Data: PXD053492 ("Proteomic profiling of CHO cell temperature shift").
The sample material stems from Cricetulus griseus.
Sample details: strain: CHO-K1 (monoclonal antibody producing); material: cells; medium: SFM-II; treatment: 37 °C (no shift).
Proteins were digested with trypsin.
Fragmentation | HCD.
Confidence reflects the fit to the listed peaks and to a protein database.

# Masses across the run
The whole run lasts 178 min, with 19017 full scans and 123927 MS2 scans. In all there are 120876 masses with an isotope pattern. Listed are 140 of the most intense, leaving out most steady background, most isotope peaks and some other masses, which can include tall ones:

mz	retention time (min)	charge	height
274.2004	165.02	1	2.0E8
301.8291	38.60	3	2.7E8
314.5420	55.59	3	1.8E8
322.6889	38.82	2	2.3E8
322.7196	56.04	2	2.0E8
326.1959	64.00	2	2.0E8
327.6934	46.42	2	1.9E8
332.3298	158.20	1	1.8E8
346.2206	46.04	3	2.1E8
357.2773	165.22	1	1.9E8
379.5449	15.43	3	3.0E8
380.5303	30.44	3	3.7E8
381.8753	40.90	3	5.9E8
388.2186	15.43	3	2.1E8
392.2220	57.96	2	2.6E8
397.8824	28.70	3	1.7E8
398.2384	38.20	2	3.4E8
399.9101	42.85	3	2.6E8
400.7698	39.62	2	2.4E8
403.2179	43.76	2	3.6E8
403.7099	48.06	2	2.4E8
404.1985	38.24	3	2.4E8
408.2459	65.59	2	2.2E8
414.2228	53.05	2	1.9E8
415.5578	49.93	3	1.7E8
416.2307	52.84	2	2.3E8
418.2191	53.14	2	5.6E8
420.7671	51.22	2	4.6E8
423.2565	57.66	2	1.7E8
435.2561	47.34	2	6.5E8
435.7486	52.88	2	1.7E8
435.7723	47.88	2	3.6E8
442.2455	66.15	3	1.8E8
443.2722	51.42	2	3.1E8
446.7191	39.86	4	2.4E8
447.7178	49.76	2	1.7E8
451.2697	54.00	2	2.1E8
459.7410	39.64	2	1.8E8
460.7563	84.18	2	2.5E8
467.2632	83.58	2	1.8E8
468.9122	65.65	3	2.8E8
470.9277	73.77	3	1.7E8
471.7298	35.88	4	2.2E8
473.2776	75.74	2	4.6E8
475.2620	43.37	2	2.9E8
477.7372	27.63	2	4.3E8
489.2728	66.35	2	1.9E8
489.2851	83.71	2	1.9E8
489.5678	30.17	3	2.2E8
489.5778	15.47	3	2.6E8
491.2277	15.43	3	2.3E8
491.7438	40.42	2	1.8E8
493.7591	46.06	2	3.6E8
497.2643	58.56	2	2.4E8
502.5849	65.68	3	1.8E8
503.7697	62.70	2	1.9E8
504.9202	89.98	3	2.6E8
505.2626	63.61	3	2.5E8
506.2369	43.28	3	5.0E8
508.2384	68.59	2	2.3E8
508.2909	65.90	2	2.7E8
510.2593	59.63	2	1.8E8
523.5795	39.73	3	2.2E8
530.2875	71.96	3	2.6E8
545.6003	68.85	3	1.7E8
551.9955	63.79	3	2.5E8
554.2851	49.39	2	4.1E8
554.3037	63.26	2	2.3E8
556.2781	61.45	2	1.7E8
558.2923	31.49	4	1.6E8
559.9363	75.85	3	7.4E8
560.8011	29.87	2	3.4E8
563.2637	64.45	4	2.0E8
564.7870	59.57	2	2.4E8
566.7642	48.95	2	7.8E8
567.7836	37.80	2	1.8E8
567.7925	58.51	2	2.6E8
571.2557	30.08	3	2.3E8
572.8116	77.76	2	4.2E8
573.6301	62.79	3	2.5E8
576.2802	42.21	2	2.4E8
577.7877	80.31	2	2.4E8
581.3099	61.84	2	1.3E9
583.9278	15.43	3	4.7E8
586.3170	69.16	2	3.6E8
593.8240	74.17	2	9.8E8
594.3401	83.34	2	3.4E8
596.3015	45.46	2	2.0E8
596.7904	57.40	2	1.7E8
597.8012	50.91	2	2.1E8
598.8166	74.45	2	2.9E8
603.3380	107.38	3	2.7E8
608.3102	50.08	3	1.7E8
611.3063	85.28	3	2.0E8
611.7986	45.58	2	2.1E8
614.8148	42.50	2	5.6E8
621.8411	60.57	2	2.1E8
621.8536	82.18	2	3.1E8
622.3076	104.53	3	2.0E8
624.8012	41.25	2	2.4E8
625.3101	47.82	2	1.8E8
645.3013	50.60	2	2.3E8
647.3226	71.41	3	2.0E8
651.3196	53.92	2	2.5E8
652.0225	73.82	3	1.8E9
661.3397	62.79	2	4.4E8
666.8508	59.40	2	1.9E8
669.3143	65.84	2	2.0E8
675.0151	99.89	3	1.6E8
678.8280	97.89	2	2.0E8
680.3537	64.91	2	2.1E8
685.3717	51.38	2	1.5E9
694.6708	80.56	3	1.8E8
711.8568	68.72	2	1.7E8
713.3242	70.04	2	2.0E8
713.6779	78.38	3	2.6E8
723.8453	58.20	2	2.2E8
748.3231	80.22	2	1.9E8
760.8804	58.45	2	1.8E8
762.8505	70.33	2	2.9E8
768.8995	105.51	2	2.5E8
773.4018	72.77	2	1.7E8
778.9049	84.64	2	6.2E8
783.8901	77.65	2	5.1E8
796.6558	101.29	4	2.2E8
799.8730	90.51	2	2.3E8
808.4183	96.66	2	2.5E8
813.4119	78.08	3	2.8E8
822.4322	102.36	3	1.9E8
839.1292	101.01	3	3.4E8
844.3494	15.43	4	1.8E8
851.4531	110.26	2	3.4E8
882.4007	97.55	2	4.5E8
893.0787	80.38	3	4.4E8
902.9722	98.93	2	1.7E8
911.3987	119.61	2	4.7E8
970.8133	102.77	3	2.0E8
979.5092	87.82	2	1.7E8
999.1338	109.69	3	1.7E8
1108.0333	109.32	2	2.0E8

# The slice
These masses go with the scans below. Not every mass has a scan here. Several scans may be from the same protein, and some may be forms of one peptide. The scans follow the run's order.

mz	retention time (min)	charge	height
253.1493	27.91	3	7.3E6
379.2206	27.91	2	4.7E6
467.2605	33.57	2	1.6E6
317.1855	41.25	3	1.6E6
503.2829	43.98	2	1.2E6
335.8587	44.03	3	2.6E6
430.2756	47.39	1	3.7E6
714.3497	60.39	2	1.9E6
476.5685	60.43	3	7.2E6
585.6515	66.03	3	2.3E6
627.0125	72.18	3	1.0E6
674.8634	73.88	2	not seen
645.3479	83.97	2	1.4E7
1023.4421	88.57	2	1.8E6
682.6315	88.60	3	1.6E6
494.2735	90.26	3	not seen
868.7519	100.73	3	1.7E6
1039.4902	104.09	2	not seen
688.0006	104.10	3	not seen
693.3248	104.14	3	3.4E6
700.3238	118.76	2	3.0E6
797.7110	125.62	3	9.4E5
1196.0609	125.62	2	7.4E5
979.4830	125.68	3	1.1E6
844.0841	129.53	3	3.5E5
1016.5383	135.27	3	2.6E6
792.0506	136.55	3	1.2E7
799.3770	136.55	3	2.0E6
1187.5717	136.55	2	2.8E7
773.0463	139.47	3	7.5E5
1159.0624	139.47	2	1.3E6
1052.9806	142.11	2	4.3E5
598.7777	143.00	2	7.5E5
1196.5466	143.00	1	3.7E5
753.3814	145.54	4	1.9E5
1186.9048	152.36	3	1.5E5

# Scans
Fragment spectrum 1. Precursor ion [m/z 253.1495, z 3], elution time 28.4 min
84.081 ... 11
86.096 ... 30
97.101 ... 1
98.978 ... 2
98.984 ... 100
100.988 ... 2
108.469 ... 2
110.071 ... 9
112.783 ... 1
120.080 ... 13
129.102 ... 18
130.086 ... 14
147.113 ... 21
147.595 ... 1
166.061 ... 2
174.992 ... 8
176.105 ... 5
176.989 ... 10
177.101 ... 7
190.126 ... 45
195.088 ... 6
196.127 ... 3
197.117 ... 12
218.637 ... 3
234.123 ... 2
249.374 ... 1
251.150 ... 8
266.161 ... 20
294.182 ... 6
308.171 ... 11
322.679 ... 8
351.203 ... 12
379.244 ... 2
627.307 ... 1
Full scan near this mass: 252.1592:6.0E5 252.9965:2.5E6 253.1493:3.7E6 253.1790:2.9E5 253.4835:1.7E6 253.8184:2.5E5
Match: IHGVGFK
Reliability: high
From: Large ribosomal subunit protein eL31 (Rpl31, G3HHK3)
Annotated peaks:
mz,ion
84.081,immonium K-NH3
86.096,immonium L/I
110.071,immonium H
120.080,immonium F
129.102,y1-H2O
130.086,y1-NH3
147.113,y1
147.595,y2 2+
176.105,y3 2+
251.150,b2
294.182,y2
308.171,b3
322.679,y6 2+
351.203,y3

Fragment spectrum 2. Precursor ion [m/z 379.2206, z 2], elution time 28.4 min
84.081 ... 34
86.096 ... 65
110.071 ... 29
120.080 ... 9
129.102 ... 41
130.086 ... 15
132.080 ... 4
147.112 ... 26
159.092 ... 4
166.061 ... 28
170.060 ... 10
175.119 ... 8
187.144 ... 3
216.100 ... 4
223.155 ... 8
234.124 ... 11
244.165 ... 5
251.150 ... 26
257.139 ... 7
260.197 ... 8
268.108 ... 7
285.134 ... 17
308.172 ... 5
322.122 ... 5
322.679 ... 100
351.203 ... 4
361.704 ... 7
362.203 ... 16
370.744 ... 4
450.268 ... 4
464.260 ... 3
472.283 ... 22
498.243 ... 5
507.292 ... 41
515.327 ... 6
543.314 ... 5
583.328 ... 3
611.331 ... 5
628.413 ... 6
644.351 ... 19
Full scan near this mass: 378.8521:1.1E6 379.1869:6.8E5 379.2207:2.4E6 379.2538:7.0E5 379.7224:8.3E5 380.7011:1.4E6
The same neutral mass as scan 1, at another charge and at about the same time. The peaks in common include scan 1's b2, b3, y1, y3 and y6 2+.
Match: IHGVGFK
Reliability: high
From: Large ribosomal subunit protein eL31 (Rpl31, G3HHK3)
Annotated peaks:
mz,ion
84.081,immonium K-NH3
86.096,immonium L/I
110.071,immonium H
120.080,immonium F
129.102,y1-H2O
130.086,y1-NH3
147.112,y1
223.155,a2
251.150,b2
308.172,b3
322.679,y6 2+
351.203,y3
450.268,y4
464.260,b5
507.292,y5
611.331,b6
644.351,y6

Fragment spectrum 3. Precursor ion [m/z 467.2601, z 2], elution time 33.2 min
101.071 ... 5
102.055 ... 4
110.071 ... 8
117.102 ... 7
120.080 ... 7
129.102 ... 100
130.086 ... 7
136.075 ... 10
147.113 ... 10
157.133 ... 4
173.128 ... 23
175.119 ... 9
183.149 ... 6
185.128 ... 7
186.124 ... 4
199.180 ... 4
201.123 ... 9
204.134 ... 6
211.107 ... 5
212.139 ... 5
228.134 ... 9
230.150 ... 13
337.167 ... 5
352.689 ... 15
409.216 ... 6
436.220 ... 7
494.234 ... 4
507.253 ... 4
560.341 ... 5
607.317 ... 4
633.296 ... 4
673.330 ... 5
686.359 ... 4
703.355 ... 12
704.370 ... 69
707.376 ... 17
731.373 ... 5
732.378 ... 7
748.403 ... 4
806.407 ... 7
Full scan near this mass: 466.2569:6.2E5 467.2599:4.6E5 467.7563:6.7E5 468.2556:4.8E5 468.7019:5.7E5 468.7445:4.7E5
Match: TKPIW(+31.99)TR
Reliability: fairly high
From: Heat shock protein 90 alpha (cytosolic), class B member 1 (LOC100754792, A0A8C2MUK8)
Annotated peaks:
mz,ion
175.119,y1
212.139,b2-H2O
230.150,b2
352.689,y5 2+
494.234,y3
607.317,y4
686.359,y5-H2O
704.370,y5

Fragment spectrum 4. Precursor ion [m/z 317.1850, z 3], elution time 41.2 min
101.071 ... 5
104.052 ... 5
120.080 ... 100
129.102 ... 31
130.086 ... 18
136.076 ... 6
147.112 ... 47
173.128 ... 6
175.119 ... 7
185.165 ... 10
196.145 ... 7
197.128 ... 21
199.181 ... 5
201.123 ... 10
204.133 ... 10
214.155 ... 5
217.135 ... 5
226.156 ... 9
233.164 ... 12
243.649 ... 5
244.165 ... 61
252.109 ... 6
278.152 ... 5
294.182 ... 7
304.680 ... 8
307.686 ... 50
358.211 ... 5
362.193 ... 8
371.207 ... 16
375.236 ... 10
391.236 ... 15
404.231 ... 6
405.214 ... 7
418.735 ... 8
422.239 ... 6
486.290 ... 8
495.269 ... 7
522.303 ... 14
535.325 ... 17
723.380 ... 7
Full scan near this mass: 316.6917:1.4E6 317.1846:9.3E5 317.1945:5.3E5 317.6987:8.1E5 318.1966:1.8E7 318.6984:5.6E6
Match: LLDLHNPK
Reliability: high
From: peptidylprolyl isomerase (Fkbp9, G3HMQ0)
Annotated peaks:
mz,ion
129.102,y1-H2O
130.086,y1-NH3
147.112,y1
199.181,a2
226.156,y2-H2O
244.165,y2
304.680,y5 2+
358.211,y3
362.193,y6 2+
418.735,y7 2+
495.269,y4
723.380,y6

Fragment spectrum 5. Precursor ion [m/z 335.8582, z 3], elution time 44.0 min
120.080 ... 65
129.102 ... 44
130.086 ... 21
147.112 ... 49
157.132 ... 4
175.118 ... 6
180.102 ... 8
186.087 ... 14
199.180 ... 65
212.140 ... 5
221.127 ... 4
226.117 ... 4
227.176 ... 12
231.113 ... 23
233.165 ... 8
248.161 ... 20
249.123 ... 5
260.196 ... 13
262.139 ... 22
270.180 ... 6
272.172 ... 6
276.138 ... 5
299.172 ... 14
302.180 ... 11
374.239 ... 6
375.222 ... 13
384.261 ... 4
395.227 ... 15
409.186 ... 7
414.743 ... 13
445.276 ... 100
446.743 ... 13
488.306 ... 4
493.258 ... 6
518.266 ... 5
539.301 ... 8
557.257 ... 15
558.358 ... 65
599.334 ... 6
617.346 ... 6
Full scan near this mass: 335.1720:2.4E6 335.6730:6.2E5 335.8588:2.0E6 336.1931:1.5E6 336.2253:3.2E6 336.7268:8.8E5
Match: LM(+15.99)KEILDK
Reliability: high
From: Heat shock protein 90 alpha (cytosolic), class B member 1 (LOC100754792, A0A8C2MUK8)
Annotated peaks:
mz,ion
129.102,y1-H2O
130.086,y1-NH3
147.112,y1
262.139,y2
375.222,y3
414.743,y7-CH4SO 2+
446.743,y7 2+
488.306,y4
518.266,b4
599.334,y5-H2O
617.346,y5

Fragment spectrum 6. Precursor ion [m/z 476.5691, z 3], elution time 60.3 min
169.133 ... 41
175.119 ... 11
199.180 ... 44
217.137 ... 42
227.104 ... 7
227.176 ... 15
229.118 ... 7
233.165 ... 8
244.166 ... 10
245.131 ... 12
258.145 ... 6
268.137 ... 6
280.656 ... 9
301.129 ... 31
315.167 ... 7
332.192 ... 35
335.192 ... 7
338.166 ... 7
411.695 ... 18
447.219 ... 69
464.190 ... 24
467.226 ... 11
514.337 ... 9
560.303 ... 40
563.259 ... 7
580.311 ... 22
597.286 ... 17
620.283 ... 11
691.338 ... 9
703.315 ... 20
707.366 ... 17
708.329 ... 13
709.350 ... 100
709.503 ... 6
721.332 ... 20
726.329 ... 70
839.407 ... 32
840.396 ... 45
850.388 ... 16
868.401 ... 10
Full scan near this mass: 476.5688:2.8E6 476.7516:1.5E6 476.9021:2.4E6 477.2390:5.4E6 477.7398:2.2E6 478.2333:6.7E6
Match: YHYVGTFLDGQK
Reliability: high
From: peptidylprolyl isomerase (Fkbp9, G3HMQ0)
Annotated peaks:
mz,ion
258.145,y2-NH3
280.656,y5 2+
301.129,b2
315.167,y3-NH3
332.192,y3
447.219,y4
464.190,b3
560.303,y5
563.259,b4
620.283,b5
703.315,b6-H2O
707.366,y6
721.332,b6
850.388,b7-H2O
868.401,b7
Likely also present: LMELYER [z=2] - y1 175.119, b2 245.131, y3 467.226, y4 580.311, y5 709.350, y6 840.396

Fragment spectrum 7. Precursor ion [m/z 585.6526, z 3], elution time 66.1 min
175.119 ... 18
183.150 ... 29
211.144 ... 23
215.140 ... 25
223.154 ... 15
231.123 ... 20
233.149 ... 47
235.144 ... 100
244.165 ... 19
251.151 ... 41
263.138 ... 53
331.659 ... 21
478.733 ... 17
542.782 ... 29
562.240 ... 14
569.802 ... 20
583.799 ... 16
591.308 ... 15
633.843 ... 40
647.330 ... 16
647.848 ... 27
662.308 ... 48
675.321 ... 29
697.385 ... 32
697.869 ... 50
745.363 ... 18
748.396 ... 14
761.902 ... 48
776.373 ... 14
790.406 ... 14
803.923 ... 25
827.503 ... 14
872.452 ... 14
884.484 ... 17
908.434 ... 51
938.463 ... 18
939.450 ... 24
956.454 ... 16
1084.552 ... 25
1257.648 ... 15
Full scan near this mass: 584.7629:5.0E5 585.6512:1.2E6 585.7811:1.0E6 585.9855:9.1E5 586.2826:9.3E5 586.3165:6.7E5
Match: KHLEINPDHPIVETL
Reliability: medium
From: Heat shock protein 90 alpha (cytosolic), class B member 1 (LOC100754792, A0A8C2MUK8), if the peptide is right
Annotated peaks:
mz,ion
215.140,y2-H2O
233.149,y2
542.782,b9 2+
591.308,b10 2+
647.848,b11 2+
697.385,b12 2+
761.902,b13 2+
803.923,b14-NH3 2+
1084.552,b9

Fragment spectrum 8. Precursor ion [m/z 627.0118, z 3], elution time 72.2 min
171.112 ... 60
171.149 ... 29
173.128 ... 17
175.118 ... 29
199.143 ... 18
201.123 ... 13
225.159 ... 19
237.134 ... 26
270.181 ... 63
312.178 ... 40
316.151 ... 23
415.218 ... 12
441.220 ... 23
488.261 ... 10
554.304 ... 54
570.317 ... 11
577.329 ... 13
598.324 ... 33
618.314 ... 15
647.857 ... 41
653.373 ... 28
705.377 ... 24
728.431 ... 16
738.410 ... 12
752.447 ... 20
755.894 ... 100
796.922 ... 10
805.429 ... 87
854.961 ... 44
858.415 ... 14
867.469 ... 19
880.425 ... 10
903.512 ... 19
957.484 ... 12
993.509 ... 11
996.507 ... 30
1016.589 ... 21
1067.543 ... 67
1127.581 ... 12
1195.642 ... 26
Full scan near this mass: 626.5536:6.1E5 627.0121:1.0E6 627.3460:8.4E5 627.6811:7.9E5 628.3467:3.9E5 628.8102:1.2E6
Match: GLVVTDVKAEDVVLEHR
Reliability: high
From: Chitinase domain-containing protein 1 (H671_3g9873, A0A061IEN5)
Annotated peaks:
mz,ion
171.112,b2
171.149,internal-VV-CO
173.128,internal-VT-CO
175.118,y1
199.143,internal-VV
201.123,internal-VT
270.181,b3
312.178,y2
316.151,internal-VTD
415.218,internal-VVTD
441.220,y3
554.304,y4
598.324,y10 2+
647.857,y11 2+
653.373,y5
705.377,y12 2+
752.447,y6
755.894,y13 2+
796.922,y14-NH3 2+
805.429,y14 2+
854.961,y15 2+
867.469,y7
996.507,y8
1067.543,y9
1127.581,b11
1195.642,y10

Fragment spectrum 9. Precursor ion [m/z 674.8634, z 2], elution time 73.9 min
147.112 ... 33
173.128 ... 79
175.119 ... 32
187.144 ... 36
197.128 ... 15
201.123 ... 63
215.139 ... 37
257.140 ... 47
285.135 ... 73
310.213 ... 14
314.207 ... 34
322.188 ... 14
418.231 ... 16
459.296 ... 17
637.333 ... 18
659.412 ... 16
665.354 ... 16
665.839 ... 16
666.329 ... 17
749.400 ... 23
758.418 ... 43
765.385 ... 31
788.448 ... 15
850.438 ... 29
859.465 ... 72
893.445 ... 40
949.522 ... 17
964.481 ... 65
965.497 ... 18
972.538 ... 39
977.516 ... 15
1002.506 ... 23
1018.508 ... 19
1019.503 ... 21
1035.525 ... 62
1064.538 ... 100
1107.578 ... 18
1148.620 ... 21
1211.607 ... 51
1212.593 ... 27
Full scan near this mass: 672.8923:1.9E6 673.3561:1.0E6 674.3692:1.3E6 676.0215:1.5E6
Match: SLLAAQQTFVDR
Reliability: high
From: Phosphatidylinositol 3-kinase catalytic subunit type 3 (Pik3c3, A0A8C2QGI2)
Annotated peaks:
mz,ion
173.128,a2
175.119,y1
201.123,b2
314.207,b3
637.333,y5
765.385,y6
893.445,y7
964.481,y8
1018.508,y9-NH3
1019.503,y9-NH3 isotope
1035.525,y9
1148.620,y10

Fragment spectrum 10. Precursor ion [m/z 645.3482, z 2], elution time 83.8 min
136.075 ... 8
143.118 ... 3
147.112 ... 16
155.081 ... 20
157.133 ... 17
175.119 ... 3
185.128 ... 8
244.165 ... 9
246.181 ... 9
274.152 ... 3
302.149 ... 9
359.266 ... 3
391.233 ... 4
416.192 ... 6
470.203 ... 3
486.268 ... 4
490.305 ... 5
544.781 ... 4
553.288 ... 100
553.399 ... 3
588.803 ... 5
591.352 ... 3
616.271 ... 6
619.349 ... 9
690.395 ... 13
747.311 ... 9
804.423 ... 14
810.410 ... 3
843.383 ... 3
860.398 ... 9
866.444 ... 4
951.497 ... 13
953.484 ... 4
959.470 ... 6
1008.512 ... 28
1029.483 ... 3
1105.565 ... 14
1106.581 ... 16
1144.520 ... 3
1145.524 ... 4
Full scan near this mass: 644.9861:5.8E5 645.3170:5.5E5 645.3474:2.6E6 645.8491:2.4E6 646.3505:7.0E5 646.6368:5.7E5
Match: LAPGFNAEMIVK
Reliability: high
From: peptidylprolyl isomerase (Fkbp9, G3HMQ0)
Annotated peaks:
mz,ion
147.112,y1
155.081,internal-PG
157.133,a2
185.128,b2
246.181,y2
302.149,internal-PGF
359.266,y3
416.192,internal-PGFN
486.268,b5
490.305,y4
544.781,y10-NH3 2+
553.288,y10 2+
588.803,y11 2+
616.271,internal-PGFNAE
619.349,y5
690.395,y6
804.423,y7
951.497,y8
1008.512,y9
1105.565,y10

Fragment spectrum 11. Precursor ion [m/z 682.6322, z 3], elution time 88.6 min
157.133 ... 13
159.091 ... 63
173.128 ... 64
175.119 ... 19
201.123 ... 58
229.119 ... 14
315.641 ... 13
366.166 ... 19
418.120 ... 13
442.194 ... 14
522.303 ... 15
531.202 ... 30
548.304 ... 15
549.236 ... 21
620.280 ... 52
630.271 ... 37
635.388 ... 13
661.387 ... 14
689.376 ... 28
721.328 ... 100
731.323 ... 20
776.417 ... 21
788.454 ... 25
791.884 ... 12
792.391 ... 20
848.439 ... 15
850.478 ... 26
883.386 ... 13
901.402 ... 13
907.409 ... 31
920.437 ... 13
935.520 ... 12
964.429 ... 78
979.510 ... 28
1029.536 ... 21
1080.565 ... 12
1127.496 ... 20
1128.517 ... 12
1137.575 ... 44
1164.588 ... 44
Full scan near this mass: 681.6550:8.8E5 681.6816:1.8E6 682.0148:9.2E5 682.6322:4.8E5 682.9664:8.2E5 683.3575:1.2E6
Match: PC(+57.02)C(+57.02)IVTSTYGWTANMER
Reliability: high
From: Heat shock protein 90 alpha (cytosolic), class B member 1 (LOC100754792, A0A8C2MUK8)
Annotated peaks:
mz,ion
159.091,immonium W
173.128,internal-VT-CO
175.119,y1
201.123,internal-VT
418.120,b3
531.202,b4
549.236,y4
620.280,y5
630.271,b5
721.328,y6
731.323,b6
901.402,b8-H2O
907.409,y7
964.429,y8
1127.496,y9

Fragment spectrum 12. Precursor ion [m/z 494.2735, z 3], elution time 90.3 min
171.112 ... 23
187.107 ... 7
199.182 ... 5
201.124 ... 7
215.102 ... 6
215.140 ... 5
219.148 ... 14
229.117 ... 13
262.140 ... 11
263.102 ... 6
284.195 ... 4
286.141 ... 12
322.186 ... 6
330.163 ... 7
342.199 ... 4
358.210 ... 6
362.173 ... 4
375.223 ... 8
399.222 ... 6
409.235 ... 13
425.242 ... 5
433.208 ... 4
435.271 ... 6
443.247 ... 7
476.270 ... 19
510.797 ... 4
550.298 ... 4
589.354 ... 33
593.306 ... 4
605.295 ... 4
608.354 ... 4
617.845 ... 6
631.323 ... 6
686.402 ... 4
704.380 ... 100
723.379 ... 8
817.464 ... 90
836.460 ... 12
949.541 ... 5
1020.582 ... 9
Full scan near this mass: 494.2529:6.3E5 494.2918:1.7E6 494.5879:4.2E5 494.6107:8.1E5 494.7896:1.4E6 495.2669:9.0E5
Match: VFDVALLDLHNPK
Reliability: fairly high
From: peptidylprolyl isomerase (Fkbp9, G3HMQ0)
Annotated peaks:
mz,ion
219.148,a2
358.210,y3
362.173,b3
510.797,y9 2+
608.354,y5
617.845,y11 2+
723.379,y6
836.460,y7
949.541,y8
1020.582,y9

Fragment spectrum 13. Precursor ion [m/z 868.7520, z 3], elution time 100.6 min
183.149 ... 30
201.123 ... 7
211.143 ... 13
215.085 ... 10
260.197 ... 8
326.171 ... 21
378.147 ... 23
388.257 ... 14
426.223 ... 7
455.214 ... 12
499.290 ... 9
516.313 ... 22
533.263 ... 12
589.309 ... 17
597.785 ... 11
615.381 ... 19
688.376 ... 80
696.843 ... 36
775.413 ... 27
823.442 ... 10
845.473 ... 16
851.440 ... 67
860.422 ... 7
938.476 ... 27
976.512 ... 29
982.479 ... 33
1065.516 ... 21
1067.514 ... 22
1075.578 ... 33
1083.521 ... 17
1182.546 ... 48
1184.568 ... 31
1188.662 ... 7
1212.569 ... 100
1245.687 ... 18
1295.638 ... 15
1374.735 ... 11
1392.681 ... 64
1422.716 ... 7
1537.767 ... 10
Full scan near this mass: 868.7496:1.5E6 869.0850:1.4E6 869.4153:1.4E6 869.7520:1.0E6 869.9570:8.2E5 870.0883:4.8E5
Match: RGFEVVYMTEPIDEYC(+57.02)VQQLK
Reliability: high
From: Heat shock protein 90 alpha (cytosolic), class B member 1 (LOC100754792, A0A8C2MUK8)
Annotated peaks:
mz,ion
183.149,internal-PI-CO
211.143,internal-PI
260.197,y2
326.171,internal-PID
388.257,y3
426.223,b7 2+
455.214,internal-EPID
499.290,y4-NH3
516.313,y4
533.263,b9-H2O 2+
589.309,b5
597.785,b10-H2O 2+
615.381,y5
688.376,b6
696.843,y11 2+
775.413,y6
823.442,a7
851.440,b7
938.476,y7
982.479,b8
1065.516,b9-H2O
1067.514,y8
1083.521,b9
1182.546,y9
1184.568,a10
1212.569,b10
1295.638,y10
1392.681,y11
1422.716,b12
Likely also present: SLYEGLVMTEVQIQK [z=2] - b2 201.123, y7 845.473, y8 976.512, y9 1075.578, y10 1188.662, y11 1245.687, y12 1374.735

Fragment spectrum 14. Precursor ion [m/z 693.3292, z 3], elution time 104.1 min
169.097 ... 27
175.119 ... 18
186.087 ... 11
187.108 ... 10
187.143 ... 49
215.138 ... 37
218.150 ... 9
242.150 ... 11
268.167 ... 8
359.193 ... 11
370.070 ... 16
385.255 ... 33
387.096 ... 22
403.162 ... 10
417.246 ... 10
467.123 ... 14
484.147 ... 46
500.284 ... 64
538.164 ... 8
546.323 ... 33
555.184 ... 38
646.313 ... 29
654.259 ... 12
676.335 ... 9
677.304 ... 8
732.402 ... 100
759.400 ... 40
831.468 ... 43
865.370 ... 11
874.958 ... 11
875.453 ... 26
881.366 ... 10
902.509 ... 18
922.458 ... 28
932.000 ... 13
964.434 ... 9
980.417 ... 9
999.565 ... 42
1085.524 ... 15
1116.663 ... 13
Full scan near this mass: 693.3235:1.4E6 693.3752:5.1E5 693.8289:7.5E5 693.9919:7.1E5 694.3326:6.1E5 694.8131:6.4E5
Match: GQLIAGM(+15.99)DQALVGMC(+57.02)VNER
Reliability: low
Next best: GQLIAGMDQALVGM(+15.99)C(+57.02)VNER [very low]
The site of the modification is ambiguous.
From: peptidylprolyl isomerase (Fkbp9, G3HMQ0)
Annotated peaks for the leading candidate:
mz,ion
175.119,y1
186.087,b2
677.304,y5
865.370,y7
964.434,y8
Likely also present: EYQLNDSAAYYLNDLER [z=3] - y3 417.246, y5 646.313, y6 759.400, y7 922.458, y8 1085.524

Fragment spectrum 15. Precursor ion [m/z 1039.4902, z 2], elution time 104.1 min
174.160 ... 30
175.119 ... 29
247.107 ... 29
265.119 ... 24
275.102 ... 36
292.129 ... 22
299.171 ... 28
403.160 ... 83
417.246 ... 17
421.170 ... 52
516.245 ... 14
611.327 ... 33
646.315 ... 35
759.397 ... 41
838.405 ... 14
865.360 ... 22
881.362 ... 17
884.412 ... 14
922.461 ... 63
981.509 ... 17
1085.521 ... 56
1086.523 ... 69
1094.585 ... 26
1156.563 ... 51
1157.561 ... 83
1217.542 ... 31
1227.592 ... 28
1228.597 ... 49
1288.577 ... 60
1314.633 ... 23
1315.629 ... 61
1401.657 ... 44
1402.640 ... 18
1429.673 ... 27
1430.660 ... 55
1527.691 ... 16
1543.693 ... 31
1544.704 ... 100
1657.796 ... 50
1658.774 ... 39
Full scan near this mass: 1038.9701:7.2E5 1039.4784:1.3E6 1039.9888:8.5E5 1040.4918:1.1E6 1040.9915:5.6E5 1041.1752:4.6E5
Match: GQLIAGM(+15.99)DQALVGMC(+57.02)VNER
Reliability: low
Next best: GQLIAGMDQALVGM(+15.99)C(+57.02)VNER [very low]
The site of the modification is ambiguous.
From: peptidylprolyl isomerase (Fkbp9, G3HMQ0), if the peptide is right
Annotated peaks for the leading candidate:
mz,ion
175.119,y1
299.171,b3
865.360,y7
1543.693,b15-H2O
1544.704,b15-NH3

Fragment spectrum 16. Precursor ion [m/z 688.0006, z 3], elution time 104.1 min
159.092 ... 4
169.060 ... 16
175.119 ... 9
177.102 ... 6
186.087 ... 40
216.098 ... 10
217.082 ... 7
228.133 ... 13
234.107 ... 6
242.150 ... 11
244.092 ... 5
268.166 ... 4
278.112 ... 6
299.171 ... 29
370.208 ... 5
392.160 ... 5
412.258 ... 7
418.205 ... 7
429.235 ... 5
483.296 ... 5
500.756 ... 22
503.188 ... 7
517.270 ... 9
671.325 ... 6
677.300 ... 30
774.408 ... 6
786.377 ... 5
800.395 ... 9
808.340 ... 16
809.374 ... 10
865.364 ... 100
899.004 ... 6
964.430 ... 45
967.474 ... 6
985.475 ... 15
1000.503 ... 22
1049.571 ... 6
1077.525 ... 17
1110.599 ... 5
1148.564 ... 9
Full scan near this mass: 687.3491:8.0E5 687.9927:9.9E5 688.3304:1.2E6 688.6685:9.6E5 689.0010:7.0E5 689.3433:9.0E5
Match: GQLIAGMDQALVGMC(+57.02)VNER
Reliability: high
From: peptidylprolyl isomerase (Fkbp9, G3HMQ0)
Annotated peaks:
mz,ion
169.060,b2-NH3
175.119,y1
186.087,b2
216.098,internal-DQ-CO
242.150,internal-QL
244.092,internal-DQ
299.171,b3
412.258,b4
418.205,y3
483.296,b5
503.188,internal-C(+57.02)VNE
517.270,y4
677.300,y5
786.377,b8
808.340,y6
865.364,y7
964.430,y8
967.474,b10-H2O
985.475,b10
1077.525,y9
1148.564,y10

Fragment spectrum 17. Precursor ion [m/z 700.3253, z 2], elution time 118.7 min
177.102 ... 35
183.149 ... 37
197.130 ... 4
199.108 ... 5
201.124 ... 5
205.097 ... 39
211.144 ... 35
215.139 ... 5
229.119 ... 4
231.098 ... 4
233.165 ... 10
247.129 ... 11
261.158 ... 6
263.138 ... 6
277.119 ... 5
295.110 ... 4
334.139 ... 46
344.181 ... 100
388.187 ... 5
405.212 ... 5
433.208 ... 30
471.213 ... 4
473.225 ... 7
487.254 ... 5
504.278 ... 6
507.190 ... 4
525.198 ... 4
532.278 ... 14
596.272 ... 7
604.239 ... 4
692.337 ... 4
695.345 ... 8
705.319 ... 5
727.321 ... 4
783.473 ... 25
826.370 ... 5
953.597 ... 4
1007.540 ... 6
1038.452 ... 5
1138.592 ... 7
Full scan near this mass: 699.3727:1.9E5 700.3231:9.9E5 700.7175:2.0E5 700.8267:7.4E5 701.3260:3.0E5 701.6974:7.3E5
Match: GFEVVYMTEPID
Reliability: high
From: Heat shock protein 90 alpha (cytosolic), class B member 1 (LOC100754792, A0A8C2MUK8)
Annotated peaks:
mz,ion
177.102,a2
183.149,internal-PI-CO
205.097,b2
211.144,internal-PI
229.119,y2-H2O
231.098,internal-TE
247.129,y2
263.138,internal-VY
277.119,internal-FE
295.110,internal-YM
334.139,b3
344.181,y3
405.212,a4
433.208,b4
473.225,y4
504.278,a5
525.198,internal-YMTE
532.278,b5
695.345,b6
705.319,y6
826.370,b7
1038.452,b9-H2O

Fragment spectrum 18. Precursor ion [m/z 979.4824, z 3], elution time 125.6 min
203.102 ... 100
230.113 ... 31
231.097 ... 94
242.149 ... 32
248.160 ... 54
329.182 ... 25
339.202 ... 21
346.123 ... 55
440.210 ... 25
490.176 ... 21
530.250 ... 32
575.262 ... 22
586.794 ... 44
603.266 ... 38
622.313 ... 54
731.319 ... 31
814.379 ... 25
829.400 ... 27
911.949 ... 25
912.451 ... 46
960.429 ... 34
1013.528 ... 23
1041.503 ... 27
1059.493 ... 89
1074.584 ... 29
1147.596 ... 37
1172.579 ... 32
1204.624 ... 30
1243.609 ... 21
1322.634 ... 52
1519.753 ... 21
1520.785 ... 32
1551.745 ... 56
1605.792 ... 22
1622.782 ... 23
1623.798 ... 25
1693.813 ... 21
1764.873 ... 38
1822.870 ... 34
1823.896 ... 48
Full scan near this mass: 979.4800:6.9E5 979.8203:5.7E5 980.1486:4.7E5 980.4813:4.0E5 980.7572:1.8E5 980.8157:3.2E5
Match: no confident match

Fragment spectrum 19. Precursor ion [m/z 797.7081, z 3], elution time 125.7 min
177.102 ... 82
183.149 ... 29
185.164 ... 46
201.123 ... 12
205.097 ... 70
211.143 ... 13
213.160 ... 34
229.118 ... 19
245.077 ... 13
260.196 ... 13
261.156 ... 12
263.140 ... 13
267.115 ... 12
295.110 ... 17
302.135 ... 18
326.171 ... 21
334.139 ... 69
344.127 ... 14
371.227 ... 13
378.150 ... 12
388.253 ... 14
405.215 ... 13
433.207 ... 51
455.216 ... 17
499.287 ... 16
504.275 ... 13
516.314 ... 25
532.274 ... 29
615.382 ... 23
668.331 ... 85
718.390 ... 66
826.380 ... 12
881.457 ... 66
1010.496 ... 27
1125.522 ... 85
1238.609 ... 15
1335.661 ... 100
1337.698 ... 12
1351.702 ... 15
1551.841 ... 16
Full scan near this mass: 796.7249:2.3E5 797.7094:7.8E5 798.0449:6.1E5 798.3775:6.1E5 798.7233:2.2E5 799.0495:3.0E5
Against scan 13, this peptide measures about 213.13 Da lighter. The peaks in common include that scan's y2, y3, y4 and y5.
Match: GFEVVYMTEPIDEYCVQQLK
Reliability: high
From: Heat shock protein 90 alpha (cytosolic), class B member 1 (LOC100754792, A0A8C2MUK8)
Annotated peaks:
mz,ion
177.102,a2
183.149,internal-PI-CO
201.123,internal-EV-CO
205.097,b2
211.143,internal-PI
229.118,internal-EV
245.077,internal-DE
260.196,y2
263.140,internal-VY
267.115,internal-YM-CO
295.110,internal-YM
326.171,internal-PID
334.139,b3
371.227,y3-NH3
388.253,y3
405.215,a4
433.207,b4
455.216,internal-EPID
499.287,y4-NH3
516.314,y4
532.274,b5
615.382,y5
668.331,y11 2+
718.390,y6
826.380,b7
881.457,y7
1010.496,y8
1125.522,y9
1238.609,y10
1335.661,y11

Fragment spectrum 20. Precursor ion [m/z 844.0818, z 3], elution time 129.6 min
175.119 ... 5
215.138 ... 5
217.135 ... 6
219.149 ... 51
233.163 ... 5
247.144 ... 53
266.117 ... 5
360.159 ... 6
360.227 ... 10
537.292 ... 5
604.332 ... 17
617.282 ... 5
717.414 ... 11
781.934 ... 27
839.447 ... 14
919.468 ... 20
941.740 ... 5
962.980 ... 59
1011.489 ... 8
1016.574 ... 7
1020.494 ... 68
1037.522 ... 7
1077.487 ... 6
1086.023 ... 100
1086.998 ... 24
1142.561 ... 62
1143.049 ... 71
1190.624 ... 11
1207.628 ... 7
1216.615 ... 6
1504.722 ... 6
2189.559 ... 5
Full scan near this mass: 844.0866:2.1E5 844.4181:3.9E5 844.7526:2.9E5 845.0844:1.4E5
Match: VFIMDSC(+57.02)DELIPEYLNFIRGV
Reliability: fairly high
From: Heat shock protein 90 alpha (cytosolic), class B member 1 (LOC100754792, A0A8C2MUK8)
Annotated peaks:
mz,ion
219.149,a2
247.144,b2
360.159,internal-IMD
360.227,b3
604.332,y10 2+
717.414,y12 2+
781.934,y13 2+
839.447,y14 2+
919.468,y15 2+
962.980,y16 2+
1011.489,y17-H2O 2+
1020.494,y17 2+
1077.487,y18-NH3 2+
1086.023,y18 2+
1142.561,y19 2+
1190.624,y10-NH3
1207.628,y10

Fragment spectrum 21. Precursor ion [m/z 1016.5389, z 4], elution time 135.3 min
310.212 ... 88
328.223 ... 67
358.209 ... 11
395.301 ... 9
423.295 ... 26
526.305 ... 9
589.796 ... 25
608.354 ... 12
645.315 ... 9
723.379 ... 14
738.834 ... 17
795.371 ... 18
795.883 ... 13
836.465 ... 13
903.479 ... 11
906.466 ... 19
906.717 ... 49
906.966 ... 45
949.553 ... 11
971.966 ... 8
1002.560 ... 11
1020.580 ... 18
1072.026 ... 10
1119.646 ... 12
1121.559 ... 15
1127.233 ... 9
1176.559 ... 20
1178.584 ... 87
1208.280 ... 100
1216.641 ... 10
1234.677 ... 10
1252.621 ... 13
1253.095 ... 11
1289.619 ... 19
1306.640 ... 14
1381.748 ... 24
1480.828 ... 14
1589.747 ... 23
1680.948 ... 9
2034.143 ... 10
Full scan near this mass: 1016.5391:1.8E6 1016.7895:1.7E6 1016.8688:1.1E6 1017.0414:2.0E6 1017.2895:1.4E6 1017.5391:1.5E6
Relative to scan 12, this peptide measures about 2582.33 Da heavier. Recurring here: that scan's y3, y5, y6, y7, y8 and y9.
Match: IITIPPFLAYGEEGDGKDIPGQASLVFDVALLDLHNPK
Reliability: fairly high
From: peptidylprolyl isomerase (Fkbp9, G3HMQ0)
Annotated peaks:
mz,ion
310.212,b3-H2O
328.223,b3
358.209,y3
423.295,b4-H2O
526.305,internal-PPFLA
608.354,y5
723.379,y6
836.465,y7
949.553,y8
1002.560,y9-H2O
1020.580,y9
1119.646,y10
1208.280,y34 3+
1234.677,y11
1381.748,y12
1480.828,y13
1680.948,y15
Likely also present: DKTISSSLAVVDLIDAIQPGC(+57.02)INYDLVK [z=3] - b9 903.479, y10 1178.584, b12 1216.641, y11 1306.640

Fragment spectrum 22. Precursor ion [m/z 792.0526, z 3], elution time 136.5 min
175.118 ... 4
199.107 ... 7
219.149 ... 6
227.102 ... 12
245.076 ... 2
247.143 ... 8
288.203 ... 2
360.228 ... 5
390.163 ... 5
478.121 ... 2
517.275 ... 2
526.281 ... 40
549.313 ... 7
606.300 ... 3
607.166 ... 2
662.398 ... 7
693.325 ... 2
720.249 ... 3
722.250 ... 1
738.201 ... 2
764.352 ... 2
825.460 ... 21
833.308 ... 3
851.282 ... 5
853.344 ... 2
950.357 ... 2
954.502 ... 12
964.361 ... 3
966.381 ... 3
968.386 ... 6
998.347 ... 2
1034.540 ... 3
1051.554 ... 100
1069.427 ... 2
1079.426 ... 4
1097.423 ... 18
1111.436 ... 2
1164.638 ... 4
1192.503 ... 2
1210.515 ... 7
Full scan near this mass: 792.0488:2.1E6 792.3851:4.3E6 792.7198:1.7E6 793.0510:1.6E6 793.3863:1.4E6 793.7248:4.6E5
Against scan 20, this peptide measures about 156.09 Da lighter. The peaks in common include scan 20's b2 and b3. Moved by the same mass, divided by the ion's charge: scan 20's y10 to 1051.554 (y8 here), y10 2+ to 526.281 (y8 2+ here).
Match: VFIMDSC(+57.02)DELIPEYLNFIR
Reliability: high
From: Heat shock protein 90 alpha (cytosolic), class B member 1 (LOC100754792, A0A8C2MUK8)
Annotated peaks:
mz,ion
175.118,y1
199.107,internal-PE-CO
219.149,a2
227.102,internal-PE
245.076,internal-DE
247.143,b2
288.203,y2
360.228,b3
390.163,internal-PEY
478.121,internal-DSC(+57.02)D
517.275,y8-H2O 2+
526.281,y8 2+
549.313,y4
606.300,b5
662.398,y5
693.325,b6
825.460,y6
954.502,y7
968.386,b8
1051.554,y8
1069.427,a9
1097.423,b9
1164.638,y9
1192.503,b10-H2O
1210.515,b10

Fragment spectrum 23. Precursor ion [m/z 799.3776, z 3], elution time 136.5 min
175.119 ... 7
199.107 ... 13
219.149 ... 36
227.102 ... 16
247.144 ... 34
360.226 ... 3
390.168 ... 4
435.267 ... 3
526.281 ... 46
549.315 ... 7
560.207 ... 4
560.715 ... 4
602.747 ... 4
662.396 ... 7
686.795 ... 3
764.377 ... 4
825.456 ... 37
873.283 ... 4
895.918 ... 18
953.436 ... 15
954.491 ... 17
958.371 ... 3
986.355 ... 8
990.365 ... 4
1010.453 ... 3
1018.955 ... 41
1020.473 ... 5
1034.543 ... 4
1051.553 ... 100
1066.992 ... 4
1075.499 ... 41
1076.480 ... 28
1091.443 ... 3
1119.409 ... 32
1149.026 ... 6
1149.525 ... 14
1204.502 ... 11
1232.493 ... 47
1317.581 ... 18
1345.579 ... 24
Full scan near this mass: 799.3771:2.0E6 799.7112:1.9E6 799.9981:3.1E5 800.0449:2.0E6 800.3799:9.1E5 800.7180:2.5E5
Compared with scan 22, this peptide measures about 21.98 Da heavier. The peaks in common include scan 22's b3, y1, y4, y5, y6, y7, y8 and y8 2+. Shifted by that mass: that scan's b8 to 990.365, b9 to 1119.409, b10 to 1232.493.
Match: VFIMDSC(+57.02)DELIPEYLNFIR and a sodium ion in place of a proton (+21.982 Da), position not fixed by the fragments
Reliability: fairly high
From: Heat shock protein 90 alpha (cytosolic), class B member 1 (LOC100754792, A0A8C2MUK8)
Annotated peaks:
mz,ion
175.119,y1
199.107,internal-PE-CO
219.149,a2
227.102,internal-PE
247.144,b2
360.226,b3
390.168,internal-PEY
435.267,y3
526.281,y8 2+
549.315,y4
662.396,y5
825.456,y6
895.918,y14 2+
953.436,y15 2+
954.491,y7
990.365,b8
1010.453,y16-NH3 2+
1018.955,y16 2+
1051.553,y8
1066.992,y17-NH3 2+
1075.499,y17 2+
1119.409,b9
1149.026,y18 2+
1149.525,y18 2+ isotope
1204.502,a10
1232.493,b10
1317.581,a11
1345.579,b11

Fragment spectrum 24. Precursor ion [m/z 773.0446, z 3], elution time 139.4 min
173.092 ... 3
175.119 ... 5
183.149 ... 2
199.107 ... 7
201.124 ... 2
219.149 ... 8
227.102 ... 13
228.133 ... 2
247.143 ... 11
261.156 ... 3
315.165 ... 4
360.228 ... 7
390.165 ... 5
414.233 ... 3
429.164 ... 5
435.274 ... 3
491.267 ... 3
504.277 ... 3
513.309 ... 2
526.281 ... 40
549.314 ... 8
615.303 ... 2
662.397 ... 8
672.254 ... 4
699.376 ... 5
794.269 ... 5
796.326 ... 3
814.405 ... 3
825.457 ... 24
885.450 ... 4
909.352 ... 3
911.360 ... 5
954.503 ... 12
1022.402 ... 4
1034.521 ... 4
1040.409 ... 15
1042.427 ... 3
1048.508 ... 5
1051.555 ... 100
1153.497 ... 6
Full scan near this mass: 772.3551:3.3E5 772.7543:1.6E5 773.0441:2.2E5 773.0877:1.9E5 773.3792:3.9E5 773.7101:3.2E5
Relative to scan 22, the neutral mass is about 57.02 Da lighter. Recurring here: scan 22's b3, y1, y4, y5, y6, y7, y8 and y8 2+. Moved by the same mass: that scan's b8 to 911.360, b9 to 1040.409, b10 to 1153.497.
Match: VFIMDSCDELIPEYLNFIR
Reliability: high
From: Heat shock protein 90 alpha (cytosolic), class B member 1 (LOC100754792, A0A8C2MUK8)
Annotated peaks:
mz,ion
175.119,y1
199.107,internal-PE-CO
219.149,a2
227.102,internal-PE
228.133,internal-LN
247.143,b2
360.228,b3
390.165,internal-PEY
435.274,y3
491.267,b4
526.281,y8 2+
549.314,y4
662.397,y5
796.326,b7
825.457,y6
911.360,b8
954.503,y7
1022.402,b9-H2O
1034.521,y8-NH3
1040.409,b9
1051.555,y8
1153.497,b10

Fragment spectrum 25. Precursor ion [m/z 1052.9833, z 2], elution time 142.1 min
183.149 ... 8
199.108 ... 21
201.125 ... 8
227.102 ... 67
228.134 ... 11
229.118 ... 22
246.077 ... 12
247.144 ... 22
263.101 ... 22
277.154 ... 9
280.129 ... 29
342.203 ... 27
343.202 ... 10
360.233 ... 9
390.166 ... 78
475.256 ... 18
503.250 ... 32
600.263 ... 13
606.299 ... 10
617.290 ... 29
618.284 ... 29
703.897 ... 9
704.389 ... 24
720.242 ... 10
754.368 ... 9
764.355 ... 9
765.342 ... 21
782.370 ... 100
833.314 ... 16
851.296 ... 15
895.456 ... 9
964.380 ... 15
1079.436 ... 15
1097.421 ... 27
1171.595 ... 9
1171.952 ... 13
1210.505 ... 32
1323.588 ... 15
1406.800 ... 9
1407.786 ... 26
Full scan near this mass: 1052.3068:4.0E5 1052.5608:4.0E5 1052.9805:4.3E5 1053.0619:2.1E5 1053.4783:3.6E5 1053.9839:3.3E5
Against scan 22, this peptide measures about 269.18 Da lighter. Shared peaks include scan 22's b2, b3, b5, b9 and b10. Shifted by that mass: scan 22's y4 to 280.129 (y2 here), y8 to 782.370 (y6 here), y9 to 895.456 (y7 here).
Match: VFIMDSC(+57.02)DELIPEYLNF
Reliability: fairly high
From: Heat shock protein 90 alpha (cytosolic), class B member 1 (LOC100754792, A0A8C2MUK8)
Annotated peaks:
mz,ion
247.144,b2
263.101,y2-NH3
280.129,y2
360.233,b3
390.166,internal-PEY
503.250,internal-IPEY
606.299,b5
617.290,internal-PEYLN
764.355,y6-H2O
765.342,y6-NH3
782.370,y6
895.456,y7
1079.436,b9-H2O
1097.421,b9
1210.505,b10
1323.588,b11

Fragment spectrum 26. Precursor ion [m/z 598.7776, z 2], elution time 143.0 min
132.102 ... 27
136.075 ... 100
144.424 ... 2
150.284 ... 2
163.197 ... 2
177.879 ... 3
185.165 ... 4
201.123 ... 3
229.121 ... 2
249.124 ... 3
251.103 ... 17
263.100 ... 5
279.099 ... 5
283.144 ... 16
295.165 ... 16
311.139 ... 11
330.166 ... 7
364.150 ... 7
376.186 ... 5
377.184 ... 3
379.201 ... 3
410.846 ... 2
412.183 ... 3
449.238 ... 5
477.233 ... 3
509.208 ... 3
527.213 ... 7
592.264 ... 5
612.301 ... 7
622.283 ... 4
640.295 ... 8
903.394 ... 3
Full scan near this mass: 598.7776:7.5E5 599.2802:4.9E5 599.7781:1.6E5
Match: YFTDLFDYL
Reliability: high
From: Serine/threonine-protein phosphatase (I79_005760, G3H627)
Annotated peaks:
mz,ion
132.102,y1
136.075,immonium Y
249.124,internal-FT
251.103,internal-DY-CO
263.100,internal-FD
279.099,internal-DY
283.144,a2
295.165,y2
311.139,b2
330.166,internal-TDL
364.150,internal-FTD
376.186,internal-DLF
412.183,b3
477.233,internal-FTDL
527.213,b4
612.301,a5
622.283,b5-H2O
640.295,b5

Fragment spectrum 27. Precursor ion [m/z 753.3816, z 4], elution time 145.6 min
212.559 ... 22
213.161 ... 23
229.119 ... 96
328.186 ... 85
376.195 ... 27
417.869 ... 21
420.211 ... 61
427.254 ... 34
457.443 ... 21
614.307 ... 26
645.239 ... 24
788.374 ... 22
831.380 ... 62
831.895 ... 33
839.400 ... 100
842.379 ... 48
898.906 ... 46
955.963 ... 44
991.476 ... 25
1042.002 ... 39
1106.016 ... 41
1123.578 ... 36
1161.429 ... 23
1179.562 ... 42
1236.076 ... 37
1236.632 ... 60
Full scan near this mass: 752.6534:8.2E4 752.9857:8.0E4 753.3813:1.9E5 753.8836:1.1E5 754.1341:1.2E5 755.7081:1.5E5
Match: DLVVLLFETALLSSGFSLEDPQTHSNR, carrying a sodium ion in place of a proton (+21.982 Da) at an undetermined site
Reliability: low
From: Heat shock protein 90 alpha (cytosolic), class B member 1 (LOC100754792, A0A8C2MUK8), if the peptide is right
Annotated peaks:
mz,ion
213.161,internal-LV
229.119,b2
328.186,b3
376.195,y3
420.211,y7 2+
427.254,b4
614.307,y5
839.400,y7
842.379,y15 2+
898.906,y16 2+
1106.016,y20 2+
1179.562,y21 2+
1236.076,y22 2+

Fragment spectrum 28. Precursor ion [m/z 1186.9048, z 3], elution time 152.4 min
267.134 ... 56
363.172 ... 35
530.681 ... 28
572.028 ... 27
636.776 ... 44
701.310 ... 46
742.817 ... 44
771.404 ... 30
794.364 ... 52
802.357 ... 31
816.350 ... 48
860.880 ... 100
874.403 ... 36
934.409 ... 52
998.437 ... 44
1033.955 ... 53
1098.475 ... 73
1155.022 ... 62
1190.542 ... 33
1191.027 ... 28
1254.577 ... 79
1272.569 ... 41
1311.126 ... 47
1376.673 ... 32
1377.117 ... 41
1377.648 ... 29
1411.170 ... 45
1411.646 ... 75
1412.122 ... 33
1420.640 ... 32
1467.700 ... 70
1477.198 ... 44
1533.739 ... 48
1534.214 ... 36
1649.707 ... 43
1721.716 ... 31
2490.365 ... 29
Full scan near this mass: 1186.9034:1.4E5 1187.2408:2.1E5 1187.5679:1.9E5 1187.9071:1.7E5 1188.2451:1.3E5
Match: PEEVHHGEEEVETFAFQAEIAQLMSLIINTF
Reliability: fairly high
From: Heat shock protein 90 alpha (cytosolic), class B member 1 (LOC100754792, A0A8C2MUK8)
Annotated peaks:
mz,ion
267.134,y2
363.172,y3-H2O
636.776,b11 2+
701.310,b12 2+
742.817,b13-H2O 2+
816.350,b14-H2O 2+
860.880,b15 2+
934.409,b16 2+
998.437,b17 2+
1033.955,b18 2+
1098.475,b19 2+
1155.022,b20 2+
1190.542,b21 2+
1254.577,b22 2+
1272.569,b11
1311.126,b23 2+
1411.170,b25-H2O 2+
1411.646,b25-NH3 2+
1467.700,b26-H2O 2+
1649.707,b14

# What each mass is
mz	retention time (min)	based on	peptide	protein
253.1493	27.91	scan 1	IHGVGFK	Rpl31
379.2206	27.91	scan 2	IHGVGFK	Rpl31
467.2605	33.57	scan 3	TKPIW(+31.99)TR	Heat shock protein 90 alpha (cytosolic), class B member 1 (A0A8C2MUK8)
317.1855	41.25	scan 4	LLDLHNPK	Fkbp9
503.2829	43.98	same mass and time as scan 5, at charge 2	LM(+15.99)KEILDK	Heat shock protein 90 alpha (cytosolic), class B member 1 (A0A8C2MUK8)
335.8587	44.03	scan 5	LM(+15.99)KEILDK	Heat shock protein 90 alpha (cytosolic), class B member 1 (A0A8C2MUK8)
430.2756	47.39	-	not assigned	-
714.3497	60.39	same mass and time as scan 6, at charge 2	YHYVGTFLDGQK	Fkbp9
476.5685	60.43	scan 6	YHYVGTFLDGQK	Fkbp9
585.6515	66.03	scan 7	KHLEINPDHPIVETL (uncertain)	Heat shock protein 90 alpha (cytosolic), class B member 1 (A0A8C2MUK8), if the peptide is right
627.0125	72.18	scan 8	GLVVTDVKAEDVVLEHR	Chitinase domain-containing protein 1 (A0A061IEN5)
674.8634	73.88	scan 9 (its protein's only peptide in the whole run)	SLLAAQQTFVDR	Pik3c3 (rests on one peptide)
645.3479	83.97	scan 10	LAPGFNAEMIVK	Fkbp9
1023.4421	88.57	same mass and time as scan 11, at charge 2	PC(+57.02)C(+57.02)IVTSTYGWTANMER	Heat shock protein 90 alpha (cytosolic), class B member 1 (A0A8C2MUK8)
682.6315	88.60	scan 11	PC(+57.02)C(+57.02)IVTSTYGWTANMER	Heat shock protein 90 alpha (cytosolic), class B member 1 (A0A8C2MUK8)
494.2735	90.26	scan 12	VFDVALLDLHNPK	Fkbp9
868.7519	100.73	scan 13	RGFEVVYMTEPIDEYC(+57.02)VQQLK	Heat shock protein 90 alpha (cytosolic), class B member 1 (A0A8C2MUK8)
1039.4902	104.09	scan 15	GQLIAGM(+15.99)DQALVGMC(+57.02)VNER (only a guess)	Fkbp9, if the peptide is right
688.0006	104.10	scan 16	GQLIAGMDQALVGMC(+57.02)VNER	Fkbp9
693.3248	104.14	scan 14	GQLIAGM(+15.99)DQALVGMC(+57.02)VNER (site uncertain)	Fkbp9
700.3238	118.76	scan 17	GFEVVYMTEPID	Heat shock protein 90 alpha (cytosolic), class B member 1 (A0A8C2MUK8)
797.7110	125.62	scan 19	GFEVVYMTEPIDEYCVQQLK	Heat shock protein 90 alpha (cytosolic), class B member 1 (A0A8C2MUK8)
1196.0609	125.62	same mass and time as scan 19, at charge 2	GFEVVYMTEPIDEYCVQQLK	Heat shock protein 90 alpha (cytosolic), class B member 1 (A0A8C2MUK8)
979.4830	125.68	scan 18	not assigned	-
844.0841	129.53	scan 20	VFIMDSC(+57.02)DELIPEYLNFIRGV	Heat shock protein 90 alpha (cytosolic), class B member 1 (A0A8C2MUK8)
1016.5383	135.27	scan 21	IITIPPFLAYGEEGDGKDIPGQASLVFDVALLDLHNPK	Fkbp9
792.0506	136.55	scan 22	VFIMDSC(+57.02)DELIPEYLNFIR	Heat shock protein 90 alpha (cytosolic), class B member 1 (A0A8C2MUK8)
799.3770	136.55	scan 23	VFIMDSC(+57.02)DELIPEYLNFIR with a sodium ion in place of a proton (+21.982 Da) (unlocalised)	Heat shock protein 90 alpha (cytosolic), class B member 1 (A0A8C2MUK8)
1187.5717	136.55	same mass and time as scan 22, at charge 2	VFIMDSC(+57.02)DELIPEYLNFIR	Heat shock protein 90 alpha (cytosolic), class B member 1 (A0A8C2MUK8)
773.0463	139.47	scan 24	VFIMDSCDELIPEYLNFIR	Heat shock protein 90 alpha (cytosolic), class B member 1 (A0A8C2MUK8)
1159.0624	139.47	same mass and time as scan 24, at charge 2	VFIMDSCDELIPEYLNFIR	Heat shock protein 90 alpha (cytosolic), class B member 1 (A0A8C2MUK8)
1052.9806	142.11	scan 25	VFIMDSC(+57.02)DELIPEYLNF	Heat shock protein 90 alpha (cytosolic), class B member 1 (A0A8C2MUK8)
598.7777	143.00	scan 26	YFTDLFDYL	Serine/threonine-protein phosphatase (G3H627)
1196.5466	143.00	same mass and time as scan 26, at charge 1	YFTDLFDYL	Serine/threonine-protein phosphatase (G3H627)
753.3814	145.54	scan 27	DLVVLLFETALLSSGFSLEDPQTHSNR and a sodium ion in place of a proton (+21.982 Da), position not fixed by the fragments (only a guess)	Heat shock protein 90 alpha (cytosolic), class B member 1 (A0A8C2MUK8), if the peptide is right
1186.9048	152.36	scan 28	PEEVHHGEEEVETFAFQAEIAQLMSLIINTF	Heat shock protein 90 alpha (cytosolic), class B member 1 (A0A8C2MUK8)

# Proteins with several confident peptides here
- Scans 3, 5, 11, 13, 17, 19, 20, 22, 23, 24, 25 and 28: 10 peptides of Heat shock protein 90 alpha (cytosolic), class B member 1 (LOC100754792, A0A8C2MUK8). These scans cover residues 2-32, 285-291, 360-380, 506-526, 566-573 and 588-604 of its 724 residues. Scans 7 and 27 may belong here too.
- Scans 4, 6, 10, 12, 14, 16 and 21: 6 peptides of peptidylprolyl isomerase (Fkbp9, G3HMQ0). These scans cover residues 59-70, 88-106, 220-257 and 528-539 of its 570 residues. Scan 15 may belong here too.